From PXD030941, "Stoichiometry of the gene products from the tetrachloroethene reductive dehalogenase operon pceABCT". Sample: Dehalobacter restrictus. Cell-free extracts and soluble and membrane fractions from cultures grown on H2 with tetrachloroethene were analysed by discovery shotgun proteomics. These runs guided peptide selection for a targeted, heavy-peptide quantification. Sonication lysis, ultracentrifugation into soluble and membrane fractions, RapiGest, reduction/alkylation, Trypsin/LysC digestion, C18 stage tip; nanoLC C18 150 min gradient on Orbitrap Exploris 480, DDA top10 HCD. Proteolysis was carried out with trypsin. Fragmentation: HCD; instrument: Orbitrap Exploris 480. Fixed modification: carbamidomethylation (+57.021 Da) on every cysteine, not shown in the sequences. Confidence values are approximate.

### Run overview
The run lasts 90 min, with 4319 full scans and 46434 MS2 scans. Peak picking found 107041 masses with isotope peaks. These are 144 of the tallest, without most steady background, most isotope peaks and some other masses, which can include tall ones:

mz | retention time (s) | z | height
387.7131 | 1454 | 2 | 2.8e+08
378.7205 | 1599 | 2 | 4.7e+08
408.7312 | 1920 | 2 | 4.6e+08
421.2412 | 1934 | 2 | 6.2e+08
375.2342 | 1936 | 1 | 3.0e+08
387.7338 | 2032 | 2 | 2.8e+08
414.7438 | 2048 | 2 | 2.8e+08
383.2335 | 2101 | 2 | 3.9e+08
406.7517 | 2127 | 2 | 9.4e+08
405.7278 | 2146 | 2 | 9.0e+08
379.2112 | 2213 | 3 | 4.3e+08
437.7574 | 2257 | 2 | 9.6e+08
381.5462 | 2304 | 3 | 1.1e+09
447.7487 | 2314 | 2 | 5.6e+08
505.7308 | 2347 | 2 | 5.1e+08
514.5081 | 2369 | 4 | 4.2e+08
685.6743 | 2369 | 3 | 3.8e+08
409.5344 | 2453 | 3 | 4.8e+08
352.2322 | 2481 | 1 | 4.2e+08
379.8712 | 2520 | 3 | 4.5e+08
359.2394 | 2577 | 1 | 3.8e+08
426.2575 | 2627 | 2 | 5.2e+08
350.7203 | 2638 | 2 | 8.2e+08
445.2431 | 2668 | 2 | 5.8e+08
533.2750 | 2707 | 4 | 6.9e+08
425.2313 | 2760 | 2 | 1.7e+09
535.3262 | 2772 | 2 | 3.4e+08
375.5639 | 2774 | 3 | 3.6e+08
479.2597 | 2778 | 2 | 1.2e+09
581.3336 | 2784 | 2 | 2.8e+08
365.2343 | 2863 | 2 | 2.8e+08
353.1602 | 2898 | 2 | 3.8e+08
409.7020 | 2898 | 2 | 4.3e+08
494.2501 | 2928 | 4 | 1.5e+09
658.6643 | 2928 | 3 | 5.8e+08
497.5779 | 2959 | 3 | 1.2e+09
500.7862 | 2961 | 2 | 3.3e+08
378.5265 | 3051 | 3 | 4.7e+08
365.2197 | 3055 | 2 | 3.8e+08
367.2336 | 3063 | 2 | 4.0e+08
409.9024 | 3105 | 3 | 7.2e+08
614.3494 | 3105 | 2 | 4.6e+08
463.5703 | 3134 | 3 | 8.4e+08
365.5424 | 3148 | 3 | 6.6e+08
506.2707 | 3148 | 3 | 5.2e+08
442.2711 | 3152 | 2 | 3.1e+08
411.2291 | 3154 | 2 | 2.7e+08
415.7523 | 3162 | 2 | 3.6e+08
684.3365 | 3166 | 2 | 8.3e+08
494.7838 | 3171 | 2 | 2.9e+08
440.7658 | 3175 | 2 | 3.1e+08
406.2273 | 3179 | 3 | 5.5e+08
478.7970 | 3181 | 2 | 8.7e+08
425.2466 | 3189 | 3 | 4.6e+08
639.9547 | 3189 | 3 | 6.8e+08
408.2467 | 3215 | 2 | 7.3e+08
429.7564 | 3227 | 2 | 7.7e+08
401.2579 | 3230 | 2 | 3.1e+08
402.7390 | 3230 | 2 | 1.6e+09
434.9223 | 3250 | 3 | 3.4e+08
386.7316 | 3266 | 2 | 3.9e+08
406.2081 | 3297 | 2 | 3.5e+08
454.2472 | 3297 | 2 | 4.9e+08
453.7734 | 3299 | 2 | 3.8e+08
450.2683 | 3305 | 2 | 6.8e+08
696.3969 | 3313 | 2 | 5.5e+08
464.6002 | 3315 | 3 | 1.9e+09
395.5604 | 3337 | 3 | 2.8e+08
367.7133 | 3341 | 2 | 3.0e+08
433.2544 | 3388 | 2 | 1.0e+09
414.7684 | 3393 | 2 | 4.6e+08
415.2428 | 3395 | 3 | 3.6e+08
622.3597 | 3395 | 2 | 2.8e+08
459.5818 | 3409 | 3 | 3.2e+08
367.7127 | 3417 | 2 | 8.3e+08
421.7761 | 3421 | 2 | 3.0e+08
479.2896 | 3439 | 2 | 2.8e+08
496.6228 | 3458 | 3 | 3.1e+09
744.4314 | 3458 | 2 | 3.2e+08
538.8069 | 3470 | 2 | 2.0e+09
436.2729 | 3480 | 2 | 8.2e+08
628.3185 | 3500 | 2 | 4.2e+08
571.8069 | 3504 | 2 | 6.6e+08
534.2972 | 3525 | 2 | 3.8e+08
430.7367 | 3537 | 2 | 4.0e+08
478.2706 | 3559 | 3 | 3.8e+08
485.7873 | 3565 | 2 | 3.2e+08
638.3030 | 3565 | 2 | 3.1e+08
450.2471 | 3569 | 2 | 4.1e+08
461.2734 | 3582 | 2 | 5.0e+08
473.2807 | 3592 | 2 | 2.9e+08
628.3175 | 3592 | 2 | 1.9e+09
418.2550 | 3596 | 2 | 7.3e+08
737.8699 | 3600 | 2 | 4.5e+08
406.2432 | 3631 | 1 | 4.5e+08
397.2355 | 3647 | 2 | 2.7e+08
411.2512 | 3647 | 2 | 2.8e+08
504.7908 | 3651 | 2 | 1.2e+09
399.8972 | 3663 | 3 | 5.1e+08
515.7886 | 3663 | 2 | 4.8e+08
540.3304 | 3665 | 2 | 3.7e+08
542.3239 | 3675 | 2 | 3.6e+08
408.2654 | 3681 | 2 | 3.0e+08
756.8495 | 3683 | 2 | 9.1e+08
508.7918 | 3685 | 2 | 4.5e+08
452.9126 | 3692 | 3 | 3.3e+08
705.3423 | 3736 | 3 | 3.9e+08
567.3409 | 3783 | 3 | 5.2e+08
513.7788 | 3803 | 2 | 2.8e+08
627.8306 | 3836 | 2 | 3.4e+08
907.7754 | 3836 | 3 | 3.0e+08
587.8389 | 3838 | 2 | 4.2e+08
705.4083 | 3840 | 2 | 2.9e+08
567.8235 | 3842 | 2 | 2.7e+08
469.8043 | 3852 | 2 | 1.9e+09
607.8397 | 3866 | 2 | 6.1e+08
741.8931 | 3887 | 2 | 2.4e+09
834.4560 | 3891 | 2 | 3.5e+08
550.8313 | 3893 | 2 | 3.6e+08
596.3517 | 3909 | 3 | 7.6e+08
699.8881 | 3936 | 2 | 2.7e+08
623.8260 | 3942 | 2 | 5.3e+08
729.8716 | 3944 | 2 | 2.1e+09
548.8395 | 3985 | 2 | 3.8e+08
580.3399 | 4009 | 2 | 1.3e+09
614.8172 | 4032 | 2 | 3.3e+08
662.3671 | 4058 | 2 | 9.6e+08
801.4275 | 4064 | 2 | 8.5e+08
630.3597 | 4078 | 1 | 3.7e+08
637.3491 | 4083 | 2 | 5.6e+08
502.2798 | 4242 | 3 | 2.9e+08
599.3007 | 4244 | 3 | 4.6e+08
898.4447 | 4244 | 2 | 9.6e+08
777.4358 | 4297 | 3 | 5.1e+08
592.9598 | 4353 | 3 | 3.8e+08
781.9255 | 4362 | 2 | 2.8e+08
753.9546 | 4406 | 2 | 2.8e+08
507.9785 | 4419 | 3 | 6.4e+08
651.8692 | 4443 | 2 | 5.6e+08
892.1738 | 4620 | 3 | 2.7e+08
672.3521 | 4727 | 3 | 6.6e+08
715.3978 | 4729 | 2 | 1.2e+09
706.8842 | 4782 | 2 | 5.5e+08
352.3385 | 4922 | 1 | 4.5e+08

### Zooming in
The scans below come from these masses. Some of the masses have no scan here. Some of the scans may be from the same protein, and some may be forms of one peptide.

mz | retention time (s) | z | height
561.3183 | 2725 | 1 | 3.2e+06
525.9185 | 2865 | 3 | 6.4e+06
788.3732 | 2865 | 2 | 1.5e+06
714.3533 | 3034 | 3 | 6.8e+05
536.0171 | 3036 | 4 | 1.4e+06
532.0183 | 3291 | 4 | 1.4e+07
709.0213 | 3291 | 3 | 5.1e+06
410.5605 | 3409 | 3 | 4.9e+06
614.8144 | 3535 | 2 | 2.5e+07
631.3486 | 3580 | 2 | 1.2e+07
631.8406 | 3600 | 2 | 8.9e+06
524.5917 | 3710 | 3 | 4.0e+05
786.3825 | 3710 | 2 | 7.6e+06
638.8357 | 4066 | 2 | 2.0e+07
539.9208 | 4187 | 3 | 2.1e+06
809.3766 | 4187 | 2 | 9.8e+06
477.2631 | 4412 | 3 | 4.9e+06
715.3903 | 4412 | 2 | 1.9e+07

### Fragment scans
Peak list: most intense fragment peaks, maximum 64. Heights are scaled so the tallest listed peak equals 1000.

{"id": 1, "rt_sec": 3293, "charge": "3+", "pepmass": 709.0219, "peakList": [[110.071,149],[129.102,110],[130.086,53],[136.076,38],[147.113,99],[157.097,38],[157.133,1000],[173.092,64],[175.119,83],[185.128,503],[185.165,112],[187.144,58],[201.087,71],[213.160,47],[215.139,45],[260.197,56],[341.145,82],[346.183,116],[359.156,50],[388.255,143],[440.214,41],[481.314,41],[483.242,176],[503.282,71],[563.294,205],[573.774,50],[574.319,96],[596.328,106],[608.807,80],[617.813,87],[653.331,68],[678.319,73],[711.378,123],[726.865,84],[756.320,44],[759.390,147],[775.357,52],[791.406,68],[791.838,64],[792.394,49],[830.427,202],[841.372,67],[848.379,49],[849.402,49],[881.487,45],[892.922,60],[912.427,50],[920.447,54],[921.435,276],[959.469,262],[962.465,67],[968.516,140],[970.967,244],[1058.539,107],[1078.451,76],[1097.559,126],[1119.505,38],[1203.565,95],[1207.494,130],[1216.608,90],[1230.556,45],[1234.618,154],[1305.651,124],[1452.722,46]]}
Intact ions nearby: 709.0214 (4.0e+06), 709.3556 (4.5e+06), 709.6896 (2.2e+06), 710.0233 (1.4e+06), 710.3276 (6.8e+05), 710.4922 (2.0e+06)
Peak labels: {"147.113": "y1 +K", "260.197": "y2 +L", "388.255": "y4 +GA", "503.282": "y5 +D", "574.319": "y6 +A", "711.378": "y7 +H", "881.487": "y9 +GI", "968.516": "y10 +S", "1097.559": "y11 +E", "1234.618": "y12 +H", "617.813": "y12^2", "1305.651": "y13 +A", "653.331": "y13^2", "1452.722": "y14 +F", "726.865": "y14^2", "849.402": "y16^2 +NM", "892.922": "y17^2 +S", "921.435": "y18^2 +G", "970.967": "y19^2 +V", "185.128": "b2 +AI", "129.102": "y1-H2O", "130.086": "y1-NH3", "1216.608": "y12-H2O", "608.807": "y12-H2O^2", "912.427": "y18-H2O^2", "157.133": "a2", "157.097": "int(VG)", "185.165": "int(IV-CO)", "213.160": "int(IV)", "110.071": "immonium H"}
Best candidate: AIVGSNMFAHESGIHADGALK [0.99]

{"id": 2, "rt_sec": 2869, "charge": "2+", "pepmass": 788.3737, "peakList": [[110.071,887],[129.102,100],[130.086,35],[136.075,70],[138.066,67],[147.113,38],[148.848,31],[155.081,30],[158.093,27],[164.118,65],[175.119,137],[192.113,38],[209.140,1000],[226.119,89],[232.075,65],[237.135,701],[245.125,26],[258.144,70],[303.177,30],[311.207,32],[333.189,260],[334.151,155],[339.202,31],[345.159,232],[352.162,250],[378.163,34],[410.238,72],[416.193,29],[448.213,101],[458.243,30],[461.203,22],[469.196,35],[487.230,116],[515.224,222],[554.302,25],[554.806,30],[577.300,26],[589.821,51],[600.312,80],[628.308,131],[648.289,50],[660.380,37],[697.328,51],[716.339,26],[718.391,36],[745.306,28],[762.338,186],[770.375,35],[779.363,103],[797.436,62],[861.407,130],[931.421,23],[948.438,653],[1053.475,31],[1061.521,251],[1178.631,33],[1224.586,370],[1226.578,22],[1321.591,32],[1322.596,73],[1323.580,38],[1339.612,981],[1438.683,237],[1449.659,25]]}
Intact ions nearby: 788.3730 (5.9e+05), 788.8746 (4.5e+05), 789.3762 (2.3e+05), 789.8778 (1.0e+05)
Peak labels: {"175.119": "y1 +R", "333.189": "y3 +AS", "448.213": "y4 +D", "648.289": "y6 +AE", "762.338": "y7 +N", "861.407": "y8 +V", "948.438": "y9 +S", "1061.521": "y10 +I", "1224.586": "y11 +Y", "1339.612": "y12 +D", "1438.683": "y13 +V", "237.135": "b2 +HV", "352.162": "b3 +D", "515.224": "b4 +Y", "628.308": "b5 +I", "158.093": "y1-NH3", "245.125": "y2-NH3", "745.306": "y7-NH3", "1321.591": "y12-H2O", "1322.596": "y12-NH3", "334.151": "b3-H2O", "697.328": "b6-H2O", "209.140": "a2", "487.230": "a4", "600.312": "a5", "779.363": "precursor-H2O^2", "378.163": "int(VDY)", "110.071": "immonium H", "136.075": "immonium Y"}
Best candidate: HVDYISVNAEDASR [0.99]

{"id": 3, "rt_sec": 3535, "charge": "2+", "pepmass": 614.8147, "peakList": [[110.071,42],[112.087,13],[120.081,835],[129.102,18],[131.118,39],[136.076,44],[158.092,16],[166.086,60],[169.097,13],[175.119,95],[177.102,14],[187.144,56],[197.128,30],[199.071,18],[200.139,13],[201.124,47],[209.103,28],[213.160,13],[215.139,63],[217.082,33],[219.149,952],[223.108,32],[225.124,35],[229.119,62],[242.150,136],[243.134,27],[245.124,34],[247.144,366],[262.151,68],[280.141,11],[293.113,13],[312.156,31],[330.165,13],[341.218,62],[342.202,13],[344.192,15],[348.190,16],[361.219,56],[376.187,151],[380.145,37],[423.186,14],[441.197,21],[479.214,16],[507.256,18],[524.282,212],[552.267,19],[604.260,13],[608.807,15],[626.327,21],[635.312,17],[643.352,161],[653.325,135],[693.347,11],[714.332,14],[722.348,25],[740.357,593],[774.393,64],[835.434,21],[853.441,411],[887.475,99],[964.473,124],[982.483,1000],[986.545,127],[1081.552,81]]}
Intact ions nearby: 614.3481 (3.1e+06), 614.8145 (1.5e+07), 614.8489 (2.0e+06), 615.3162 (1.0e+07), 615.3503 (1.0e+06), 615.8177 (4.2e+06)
Peak labels: {"175.119": "y1 +R", "262.151": "y2 +S", "361.219": "y3 +V", "524.282": "y4 +Y", "653.325": "y5 +E", "740.357": "y6 +S", "853.441": "y7 +L", "982.483": "y8 +E", "1081.552": "y9 +V", "247.144": "b2 +FV", "376.187": "b3 +E", "158.092": "y1-NH3", "245.124": "y2-NH3", "344.192": "y3-NH3", "507.256": "y4-NH3", "635.312": "y5-H2O", "722.348": "y6-H2O", "835.434": "y7-H2O", "964.473": "y8-H2O", "219.149": "a2", "348.190": "a3", "199.071": "int(SE-H2O)", "201.124": "int(LS)", "215.139": "int(EL-CO)", "217.082": "int(SE)", "225.124": "int(EL-H2O)", "229.119": "int(VE)", "243.134": "int(EL)", "293.113": "int(EY)", "312.156": "int(ELS-H2O)", "330.165": "int(ELS)", "342.202": "int(VEL)", "380.145": "int(SEY)", "479.214": "int(SEYV)", "112.087": "immonium R-NH3", "120.081": "immonium F", "136.076": "immonium Y"}
Best candidate: FVELSEYVSR [0.99]

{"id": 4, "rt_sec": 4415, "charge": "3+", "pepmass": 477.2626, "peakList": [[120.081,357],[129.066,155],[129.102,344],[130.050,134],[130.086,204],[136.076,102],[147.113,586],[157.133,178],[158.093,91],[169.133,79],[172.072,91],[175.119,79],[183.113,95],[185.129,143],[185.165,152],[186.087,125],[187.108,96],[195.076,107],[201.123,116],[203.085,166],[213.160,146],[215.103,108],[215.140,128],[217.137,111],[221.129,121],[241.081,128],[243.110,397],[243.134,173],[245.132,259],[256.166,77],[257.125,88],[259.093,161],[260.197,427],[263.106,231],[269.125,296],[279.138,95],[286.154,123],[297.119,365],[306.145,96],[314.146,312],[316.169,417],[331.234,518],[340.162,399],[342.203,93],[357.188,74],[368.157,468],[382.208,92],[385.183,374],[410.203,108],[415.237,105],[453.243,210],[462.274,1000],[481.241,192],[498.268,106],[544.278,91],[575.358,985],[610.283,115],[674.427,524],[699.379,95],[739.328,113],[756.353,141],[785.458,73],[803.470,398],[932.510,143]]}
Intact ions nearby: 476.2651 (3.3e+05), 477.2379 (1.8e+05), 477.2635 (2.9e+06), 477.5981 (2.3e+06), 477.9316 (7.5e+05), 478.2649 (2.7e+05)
Peak labels: {"147.113": "y1 +K", "260.197": "y2 +L", "331.234": "y3 +A", "462.274": "y4 +M", "575.358": "y5 +I", "674.427": "y6 +V", "803.470": "y7 +E", "932.510": "y8 +E", "129.066": "b2 +AG", "243.110": "b3 +N", "314.146": "b4 +A", "385.183": "b5 +A", "498.268": "b6 +L", "756.353": "b8 +EE", "129.102": "y1-H2O", "130.086": "y1-NH3", "785.458": "y7-H2O", "297.119": "b4-NH3", "368.157": "b5-NH3", "481.241": "b6-NH3", "610.283": "b7-NH3", "739.328": "b8-NH3", "357.188": "a5", "157.133": "int(AL-CO)", "158.093": "int(NA-CO)", "172.072": "int(GN)", "185.129": "int(AL)", "185.165": "int(VI-CO)", "186.087": "int(NA)", "203.085": "int(MA)", "213.160": "int(VI)", "215.140": "int(LE-CO)", "217.137": "int(IM-CO)", "241.081": "int(EE-H2O)", "243.134": "int(LE)", "245.132": "int(IM)", "256.166": "int(AAL)", "257.125": "int(NAA)", "259.093": "int(EE)", "316.169": "int(IMA)", "342.203": "int(EVI)", "415.237": "int(VIMA)"}
Best candidate: AGNAALEEVIMALK [0.98]

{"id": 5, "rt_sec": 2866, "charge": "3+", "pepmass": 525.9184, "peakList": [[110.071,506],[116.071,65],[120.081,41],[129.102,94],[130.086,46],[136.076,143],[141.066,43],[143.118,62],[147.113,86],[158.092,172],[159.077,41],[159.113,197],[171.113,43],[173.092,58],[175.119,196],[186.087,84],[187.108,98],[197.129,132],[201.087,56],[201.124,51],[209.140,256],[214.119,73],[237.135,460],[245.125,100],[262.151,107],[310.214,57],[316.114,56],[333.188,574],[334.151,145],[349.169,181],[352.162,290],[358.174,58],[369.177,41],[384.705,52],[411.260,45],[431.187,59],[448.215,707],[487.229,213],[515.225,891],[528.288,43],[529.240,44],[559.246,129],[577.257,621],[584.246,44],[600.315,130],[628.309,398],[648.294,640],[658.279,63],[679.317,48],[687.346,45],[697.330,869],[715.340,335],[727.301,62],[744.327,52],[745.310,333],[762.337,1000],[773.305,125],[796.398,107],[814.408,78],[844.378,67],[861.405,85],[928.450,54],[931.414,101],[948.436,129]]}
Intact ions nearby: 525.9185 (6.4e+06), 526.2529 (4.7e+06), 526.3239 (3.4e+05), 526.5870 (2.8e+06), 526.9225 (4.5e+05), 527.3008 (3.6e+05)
Same neutral mass as scan 2, in a different charge state and at about the same time. The peaks in common include scan 2's b5, y1, y3, y4, y6, y7, y8 and y9.
Peak labels: {"175.119": "y1 +R", "262.151": "y2 +S", "333.188": "y3 +A", "448.215": "y4 +D", "577.257": "y5 +E", "648.294": "y6 +A", "762.337": "y7 +N", "861.405": "y8 +V", "948.436": "y9 +S", "237.135": "b2 +HV", "352.162": "b3 +D", "515.225": "b4 +Y", "628.309": "b5 +I", "715.340": "b6 +S", "358.174": "b6^2", "814.408": "b7 +V", "928.450": "b8 +N", "158.092": "y1-NH3", "245.125": "y2-NH3", "431.187": "y4-NH3", "559.246": "y5-H2O", "744.327": "y7-H2O", "745.310": "y7-NH3", "844.378": "y8-NH3", "931.414": "y9-NH3", "334.151": "b3-H2O", "697.330": "b6-H2O", "349.169": "b6-H2O^2", "796.398": "b7-H2O", "209.140": "a2", "487.229": "a4", "600.315": "a5", "687.346": "a6", "141.066": "int(AS-H2O)", "159.077": "int(AS)", "159.113": "int(SV-CO)", "173.092": "int(AE-CO)", "186.087": "int(NA)", "187.108": "int(SV)", "201.087": "int(AE)", "201.124": "int(IS)", "214.119": "int(VN)", "316.114": "int(AED)", "110.071": "immonium H", "136.076": "immonium Y"}
Best candidate: HVDYISVNAEDASR [0.99]

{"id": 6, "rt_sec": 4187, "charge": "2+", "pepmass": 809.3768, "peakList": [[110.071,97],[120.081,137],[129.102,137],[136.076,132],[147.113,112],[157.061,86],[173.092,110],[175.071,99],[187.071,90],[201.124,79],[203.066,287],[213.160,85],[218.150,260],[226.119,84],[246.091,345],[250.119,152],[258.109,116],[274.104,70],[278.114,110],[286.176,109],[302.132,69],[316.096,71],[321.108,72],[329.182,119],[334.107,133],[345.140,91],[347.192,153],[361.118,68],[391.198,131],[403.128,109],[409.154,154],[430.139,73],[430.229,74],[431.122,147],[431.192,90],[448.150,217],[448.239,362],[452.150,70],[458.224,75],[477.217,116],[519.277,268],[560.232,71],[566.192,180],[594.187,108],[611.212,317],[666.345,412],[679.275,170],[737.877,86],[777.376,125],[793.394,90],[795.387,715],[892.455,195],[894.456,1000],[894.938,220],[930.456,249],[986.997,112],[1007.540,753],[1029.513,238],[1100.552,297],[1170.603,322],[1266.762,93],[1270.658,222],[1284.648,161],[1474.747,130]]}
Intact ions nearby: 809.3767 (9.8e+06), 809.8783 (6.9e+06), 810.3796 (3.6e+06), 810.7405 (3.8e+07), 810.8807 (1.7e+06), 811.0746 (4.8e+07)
Peak labels: {"147.113": "y1 +K", "218.150": "y2 +A", "347.192": "y3 +E", "448.239": "y4 +T", "519.277": "y5 +A", "666.345": "y6 +F", "795.387": "y7 +E", "894.456": "y8 +V", "1007.540": "y9 +L", "1170.603": "y10 +Y", "1284.648": "y11 +N", "203.066": "b2 +SD", "334.107": "b3 +M", "448.150": "b4 +N", "611.212": "b5 +Y", "129.102": "y1-H2O", "201.124": "y2-NH3", "329.182": "y3-H2O", "430.229": "y4-H2O", "777.376": "y7-H2O", "316.096": "b3-H2O", "430.139": "b4-H2O", "431.122": "b4-NH3", "594.187": "b5-NH3", "175.071": "a2", "173.092": "int(AT)", "213.160": "int(LV)", "246.091": "int(MN)", "250.119": "int(NY-CO)", "278.114": "int(NY)", "302.132": "int(ATE)", "361.118": "int(DMN)", "391.198": "int(NYL)", "409.154": "int(MNY)", "120.081": "immonium F", "136.076": "immonium Y"}
Best candidate: SDMNYLVEFATEAK [0.99]

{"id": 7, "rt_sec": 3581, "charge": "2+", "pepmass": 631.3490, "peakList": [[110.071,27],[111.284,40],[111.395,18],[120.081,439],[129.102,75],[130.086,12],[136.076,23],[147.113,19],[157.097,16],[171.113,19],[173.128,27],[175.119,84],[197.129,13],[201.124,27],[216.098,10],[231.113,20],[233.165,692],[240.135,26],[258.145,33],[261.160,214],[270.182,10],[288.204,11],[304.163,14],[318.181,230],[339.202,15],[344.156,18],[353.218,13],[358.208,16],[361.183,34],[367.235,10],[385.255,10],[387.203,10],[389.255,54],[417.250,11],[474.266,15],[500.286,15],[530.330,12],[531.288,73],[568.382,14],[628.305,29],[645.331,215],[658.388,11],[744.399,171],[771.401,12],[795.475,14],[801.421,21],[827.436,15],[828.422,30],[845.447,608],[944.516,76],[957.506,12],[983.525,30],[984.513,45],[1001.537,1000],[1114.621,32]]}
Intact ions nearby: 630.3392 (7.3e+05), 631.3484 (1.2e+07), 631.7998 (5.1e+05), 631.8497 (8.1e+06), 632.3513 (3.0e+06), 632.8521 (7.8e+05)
Peak labels: {"175.119": "y1 +R", "304.163": "y2 +E", "361.183": "y3 +G", "474.266": "y4 +L", "531.288": "y5 +G", "645.331": "y6 +N", "744.399": "y7 +V", "845.447": "y8 +T", "944.516": "y9 +V", "1001.537": "y10 +G", "1114.621": "y11 +I", "261.160": "b2 +FI", "318.181": "b3 +G", "417.250": "b4 +V", "344.156": "y3-NH3", "628.305": "y6-NH3", "827.436": "y8-H2O", "828.422": "y8-NH3", "983.525": "y10-H2O", "984.513": "y10-NH3", "500.286": "b5-H2O", "771.401": "b8-NH3", "233.165": "a2", "389.255": "a4", "129.102": "int(GV-CO)", "157.097": "int(GV)", "171.113": "int(IG)", "173.128": "int(VT-CO)", "201.124": "int(VT)", "240.135": "int(GVT-H2O)", "258.145": "int(GVT)", "270.182": "int(IGV)", "120.081": "immonium F"}
Best candidate: FIGVTVNGLGER [0.99]

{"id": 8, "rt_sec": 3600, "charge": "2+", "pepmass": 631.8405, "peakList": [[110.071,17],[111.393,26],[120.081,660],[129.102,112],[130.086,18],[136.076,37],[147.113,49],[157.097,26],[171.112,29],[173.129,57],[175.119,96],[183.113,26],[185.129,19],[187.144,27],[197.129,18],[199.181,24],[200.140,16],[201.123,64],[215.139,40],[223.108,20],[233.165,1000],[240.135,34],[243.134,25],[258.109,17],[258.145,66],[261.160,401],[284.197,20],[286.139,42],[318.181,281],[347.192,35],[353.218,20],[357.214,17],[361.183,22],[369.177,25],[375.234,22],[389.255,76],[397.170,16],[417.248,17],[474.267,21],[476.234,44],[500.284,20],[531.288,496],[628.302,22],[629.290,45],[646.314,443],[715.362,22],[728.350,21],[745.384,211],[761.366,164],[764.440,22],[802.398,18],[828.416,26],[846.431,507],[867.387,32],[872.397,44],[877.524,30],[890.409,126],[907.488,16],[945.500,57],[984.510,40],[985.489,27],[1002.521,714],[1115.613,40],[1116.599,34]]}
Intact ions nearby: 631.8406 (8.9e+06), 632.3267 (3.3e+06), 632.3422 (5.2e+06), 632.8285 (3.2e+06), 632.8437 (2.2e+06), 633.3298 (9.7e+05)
Against scan 7, this peptide measures about 0.98 Da heavier. Shared peaks include scan 7's b2, b3, b4, y1, y3, y4 and y5. Shifted by that mass: that scan's y6 to 646.314, y7 to 745.384, y8 to 846.431, y9 to 945.500, y10 to 1002.521.
Peak labels: {"175.119": "y1 +R", "361.183": "y3 +GE", "474.267": "y4 +L", "531.288": "y5 +G", "646.314": "y6 +N(deam)", "745.384": "y7 +V", "846.431": "y8 +T", "945.500": "y9 +V", "1002.521": "y10 +G", "1115.613": "y11 +I", "261.160": "b2 +FI", "318.181": "b3 +G", "417.248": "b4 +V", "628.302": "y6-H2O", "629.290": "y6-NH3", "728.350": "y7-NH3", "828.416": "y8-H2O", "984.510": "y10-H2O", "985.489": "y10-NH3", "500.284": "b5-H2O", "715.362": "b7-NH3", "233.165": "a2", "389.255": "a4", "129.102": "int(GV-CO)", "157.097": "int(GV)", "171.112": "int(IG)", "173.129": "int(VT-CO)", "183.113": "int(VT-H2O)", "201.123": "int(VT)", "240.135": "int(GVT-H2O)", "258.145": "int(GVT)", "286.139": "int(N(deam)GL)", "357.214": "int(GVTV)", "120.081": "immonium F"}
Best candidate: FIGVTVN(deam)GLGER [0.99]

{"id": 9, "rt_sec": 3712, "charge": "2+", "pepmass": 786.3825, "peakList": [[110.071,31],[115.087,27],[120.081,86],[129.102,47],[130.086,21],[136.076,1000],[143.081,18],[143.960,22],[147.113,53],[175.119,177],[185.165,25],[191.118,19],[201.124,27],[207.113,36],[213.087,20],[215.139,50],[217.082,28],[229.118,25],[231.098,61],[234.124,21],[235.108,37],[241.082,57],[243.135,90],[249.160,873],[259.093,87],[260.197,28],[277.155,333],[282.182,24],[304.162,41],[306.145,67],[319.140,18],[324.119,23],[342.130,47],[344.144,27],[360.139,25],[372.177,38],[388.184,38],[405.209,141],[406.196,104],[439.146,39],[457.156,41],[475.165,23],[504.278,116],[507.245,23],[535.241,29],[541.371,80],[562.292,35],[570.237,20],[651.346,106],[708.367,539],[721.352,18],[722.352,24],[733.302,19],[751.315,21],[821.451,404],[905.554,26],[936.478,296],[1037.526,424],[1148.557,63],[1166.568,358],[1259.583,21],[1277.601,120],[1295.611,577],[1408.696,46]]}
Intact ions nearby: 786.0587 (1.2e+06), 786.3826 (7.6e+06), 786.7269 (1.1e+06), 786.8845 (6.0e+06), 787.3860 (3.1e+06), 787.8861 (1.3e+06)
Peak labels: {"175.119": "y1 +R", "304.162": "y2 +E", "405.209": "y3 +T", "504.278": "y4 +V", "651.346": "y5 +F", "708.367": "y6 +G", "821.451": "y7 +L", "936.478": "y8 +D", "1037.526": "y9 +T", "1166.568": "y10 +E", "1295.611": "y11 +E", "1408.696": "y12 +L", "277.155": "b2 +YL", "406.196": "b3 +E", "535.241": "b4 +E", "751.315": "b6 +TD", "1148.557": "y10-H2O", "1277.601": "y11-H2O", "388.184": "b3-H2O", "733.302": "b6-H2O", "249.160": "a2", "507.245": "a4", "201.124": "int(VT)", "213.087": "int(ET-H2O)", "215.139": "int(LE-CO)", "217.082": "int(TD)", "229.118": "int(DL)", "231.098": "int(ET)", "241.082": "int(EE-H2O)", "243.135": "int(LE)", "259.093": "int(EE)", "342.130": "int(EET-H2O)", "360.139": "int(EET)", "372.177": "int(LEE)", "475.165": "int(EETD)", "120.081": "immonium F", "136.076": "immonium Y"}
Best candidate: YLEETDLGFVTER [0.99]

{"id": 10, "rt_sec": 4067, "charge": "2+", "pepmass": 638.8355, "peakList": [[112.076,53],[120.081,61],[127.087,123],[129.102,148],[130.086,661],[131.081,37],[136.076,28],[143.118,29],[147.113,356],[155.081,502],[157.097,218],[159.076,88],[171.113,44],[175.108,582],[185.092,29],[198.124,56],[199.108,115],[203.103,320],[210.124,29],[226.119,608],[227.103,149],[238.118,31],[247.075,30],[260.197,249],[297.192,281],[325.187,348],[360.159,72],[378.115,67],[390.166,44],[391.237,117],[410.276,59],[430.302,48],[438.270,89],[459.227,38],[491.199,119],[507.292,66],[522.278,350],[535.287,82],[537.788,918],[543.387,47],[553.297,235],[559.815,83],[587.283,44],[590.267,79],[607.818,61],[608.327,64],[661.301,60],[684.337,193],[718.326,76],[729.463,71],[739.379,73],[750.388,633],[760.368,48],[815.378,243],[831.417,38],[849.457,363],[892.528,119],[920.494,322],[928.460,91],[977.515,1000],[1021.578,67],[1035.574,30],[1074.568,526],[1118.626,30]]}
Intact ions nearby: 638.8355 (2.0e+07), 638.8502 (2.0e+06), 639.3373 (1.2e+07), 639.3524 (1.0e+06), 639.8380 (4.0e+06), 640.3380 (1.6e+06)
Peak labels: {"147.113": "y1 +K", "260.197": "y2 +I", "391.237": "y3 +M", "522.278": "y4 +M", "750.388": "y6 +LD", "849.457": "y7 +V", "920.494": "y8 +A", "977.515": "y9 +G", "1074.568": "y10 +P", "537.788": "y10^2", "203.103": "b2 +TT", "129.102": "y1-H2O", "130.086": "y1-NH3", "185.092": "b2-H2O", "175.108": "a2", "127.087": "int(PG-CO)", "143.118": "int(AV-CO)", "155.081": "int(PG)", "171.113": "int(AV)", "199.108": "int(TP)", "226.119": "int(PGA)", "247.075": "int(DM)", "325.187": "int(PGAV)", "360.159": "int(LDM)", "378.115": "int(DMM)", "438.270": "int(PGAVL)", "459.227": "int(VLDM)", "491.199": "int(LDMM)", "553.297": "int(PGAVLD)"}
Best candidate: TTPGAVLDMMIK [0.99]

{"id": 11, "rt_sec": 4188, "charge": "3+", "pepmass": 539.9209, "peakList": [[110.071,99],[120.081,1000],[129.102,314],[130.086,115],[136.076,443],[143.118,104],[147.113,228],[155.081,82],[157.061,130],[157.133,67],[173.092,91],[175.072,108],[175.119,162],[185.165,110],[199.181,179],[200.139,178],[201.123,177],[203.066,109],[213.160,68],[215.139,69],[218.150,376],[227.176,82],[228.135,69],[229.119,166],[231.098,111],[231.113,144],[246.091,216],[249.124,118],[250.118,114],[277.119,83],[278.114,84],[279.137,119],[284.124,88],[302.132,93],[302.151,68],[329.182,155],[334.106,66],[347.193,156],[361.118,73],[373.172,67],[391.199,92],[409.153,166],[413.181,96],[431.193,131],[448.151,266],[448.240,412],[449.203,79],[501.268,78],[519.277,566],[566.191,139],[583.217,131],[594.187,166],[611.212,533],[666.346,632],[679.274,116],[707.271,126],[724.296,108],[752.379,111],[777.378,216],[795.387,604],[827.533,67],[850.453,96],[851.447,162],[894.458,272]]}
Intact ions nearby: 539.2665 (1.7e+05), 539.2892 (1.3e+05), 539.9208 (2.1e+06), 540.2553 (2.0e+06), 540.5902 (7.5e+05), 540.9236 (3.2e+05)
Same neutral mass as scan 6, in a different charge state and at about the same time. Shared peaks include scan 6's y1, y2, y3, y4, y5, y6, y7 and y8.
Peak labels: {"147.113": "y1 +K", "218.150": "y2 +A", "347.193": "y3 +E", "448.240": "y4 +T", "519.277": "y5 +A", "666.346": "y6 +F", "795.387": "y7 +E", "894.458": "y8 +V", "203.066": "b2 +SD", "334.106": "b3 +M", "448.151": "b4 +N", "611.212": "b5 +Y", "724.296": "b6 +L", "129.102": "y1-H2O", "130.086": "y1-NH3", "200.139": "y2-H2O", "201.123": "y2-NH3", "329.182": "y3-H2O", "501.268": "y5-H2O", "777.378": "y7-H2O", "594.187": "b5-NH3", "707.271": "b6-NH3", "175.072": "a2", "583.217": "a5", "155.081": "int(AT-H2O)", "173.092": "int(AT)", "185.165": "int(LV-CO)", "213.160": "int(LV)", "229.119": "int(VE)", "231.098": "int(TE)", "246.091": "int(MN)", "249.124": "int(EF-CO)", "250.118": "int(NY-CO)", "277.119": "int(EF)", "278.114": "int(NY)", "284.124": "int(ATE-H2O)", "302.132": "int(ATE)", "361.118": "int(DMN)", "373.172": "int(ATEA)", "391.199": "int(NYL)", "409.153": "int(MNY)", "449.203": "int(EFAT)", "120.081": "immonium F", "136.076": "immonium Y"}
Best candidate: SDMNYLVEFATEAK [0.99]

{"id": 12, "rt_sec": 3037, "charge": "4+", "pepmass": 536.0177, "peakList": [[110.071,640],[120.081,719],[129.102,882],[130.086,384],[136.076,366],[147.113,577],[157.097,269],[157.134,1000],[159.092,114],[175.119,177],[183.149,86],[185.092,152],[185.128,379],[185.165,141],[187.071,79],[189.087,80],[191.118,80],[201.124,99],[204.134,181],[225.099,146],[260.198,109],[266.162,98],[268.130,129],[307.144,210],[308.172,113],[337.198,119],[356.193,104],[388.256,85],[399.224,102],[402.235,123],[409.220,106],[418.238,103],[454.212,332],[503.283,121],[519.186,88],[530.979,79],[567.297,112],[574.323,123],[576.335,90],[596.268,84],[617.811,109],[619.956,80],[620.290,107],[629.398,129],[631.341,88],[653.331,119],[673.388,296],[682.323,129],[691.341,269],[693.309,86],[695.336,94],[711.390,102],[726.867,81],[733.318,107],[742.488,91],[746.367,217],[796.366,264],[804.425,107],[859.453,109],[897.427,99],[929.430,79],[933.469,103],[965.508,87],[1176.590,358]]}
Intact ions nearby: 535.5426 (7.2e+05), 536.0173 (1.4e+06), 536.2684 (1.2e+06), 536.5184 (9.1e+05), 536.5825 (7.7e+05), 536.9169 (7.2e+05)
Compared with scan 1, this peptide measures about 16.00 Da heavier. Shared peaks include that scan's y1, y2, y4, y5, y6, y12^2, y13^2 and y14^2. Moved by the same mass, divided by the ion's charge: scan 1's y18^2 to 929.430.
Peak labels: {"147.113": "y1 +K", "260.198": "y2 +L", "388.256": "y4 +GA", "503.283": "y5 +D", "574.323": "y6 +A", "356.193": "y7^2 +H", "617.811": "y12^2", "653.331": "y13^2 +A", "726.867": "y14^2 +F", "929.430": "y18^2", "619.956": "y18^3", "185.128": "b2 +AI", "129.102": "y1-H2O", "130.086": "y1-NH3", "897.427": "y18-CH4SO^2", "157.134": "a2", "308.172": "int(GIH)", "110.071": "immonium H", "120.081": "immonium F", "620.290": "y18^3 M+1"}
Best candidate: AIVGSNM(ox)FAHESGIHADGALK [0.99]
Looks chimeric with: IYREEIEPSLTAGK (3+, m/z 535.96): y2 204.134, y6 576.335, y7 673.388, b5 691.341, b6 804.425, b7 933.469

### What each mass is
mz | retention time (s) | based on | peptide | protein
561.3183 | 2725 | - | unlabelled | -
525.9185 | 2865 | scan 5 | HVDYISVNAEDASR | nifV
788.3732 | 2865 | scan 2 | HVDYISVNAEDASR | nifV
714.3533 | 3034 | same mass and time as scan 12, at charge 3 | AIVGSNM(ox)FAHESGIHADGALK | nifV
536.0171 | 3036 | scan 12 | AIVGSNM(ox)FAHESGIHADGALK | nifV
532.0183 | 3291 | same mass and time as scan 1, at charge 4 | AIVGSNMFAHESGIHADGALK | nifV
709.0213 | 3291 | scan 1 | AIVGSNMFAHESGIHADGALK | nifV
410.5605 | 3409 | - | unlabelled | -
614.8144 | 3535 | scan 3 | FVELSEYVSR | nifV
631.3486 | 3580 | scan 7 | FIGVTVNGLGER | nifV
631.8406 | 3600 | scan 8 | FIGVTVN(deam)GLGER | nifV
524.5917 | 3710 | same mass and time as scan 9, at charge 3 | YLEETDLGFVTER | nifV
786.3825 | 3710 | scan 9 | YLEETDLGFVTER | nifV
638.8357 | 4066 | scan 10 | TTPGAVLDMMIK | nifV
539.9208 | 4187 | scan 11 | SDMNYLVEFATEAK | nifV
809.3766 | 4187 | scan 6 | SDMNYLVEFATEAK | nifV
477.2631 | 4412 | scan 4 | AGNAALEEVIMALK | nifV
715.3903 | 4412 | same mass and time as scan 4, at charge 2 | AGNAALEEVIMALK | nifV

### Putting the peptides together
- Scans 1, 2, 3, 4, 5, 6, 7, 8, 9, 10, 11 and 12: 8 peptides of Homocitrate synthase (nifV, A0A857DKU3). These scans cover residues 113-124, 132-159, 220-268 and 279-299 of its 379 residues.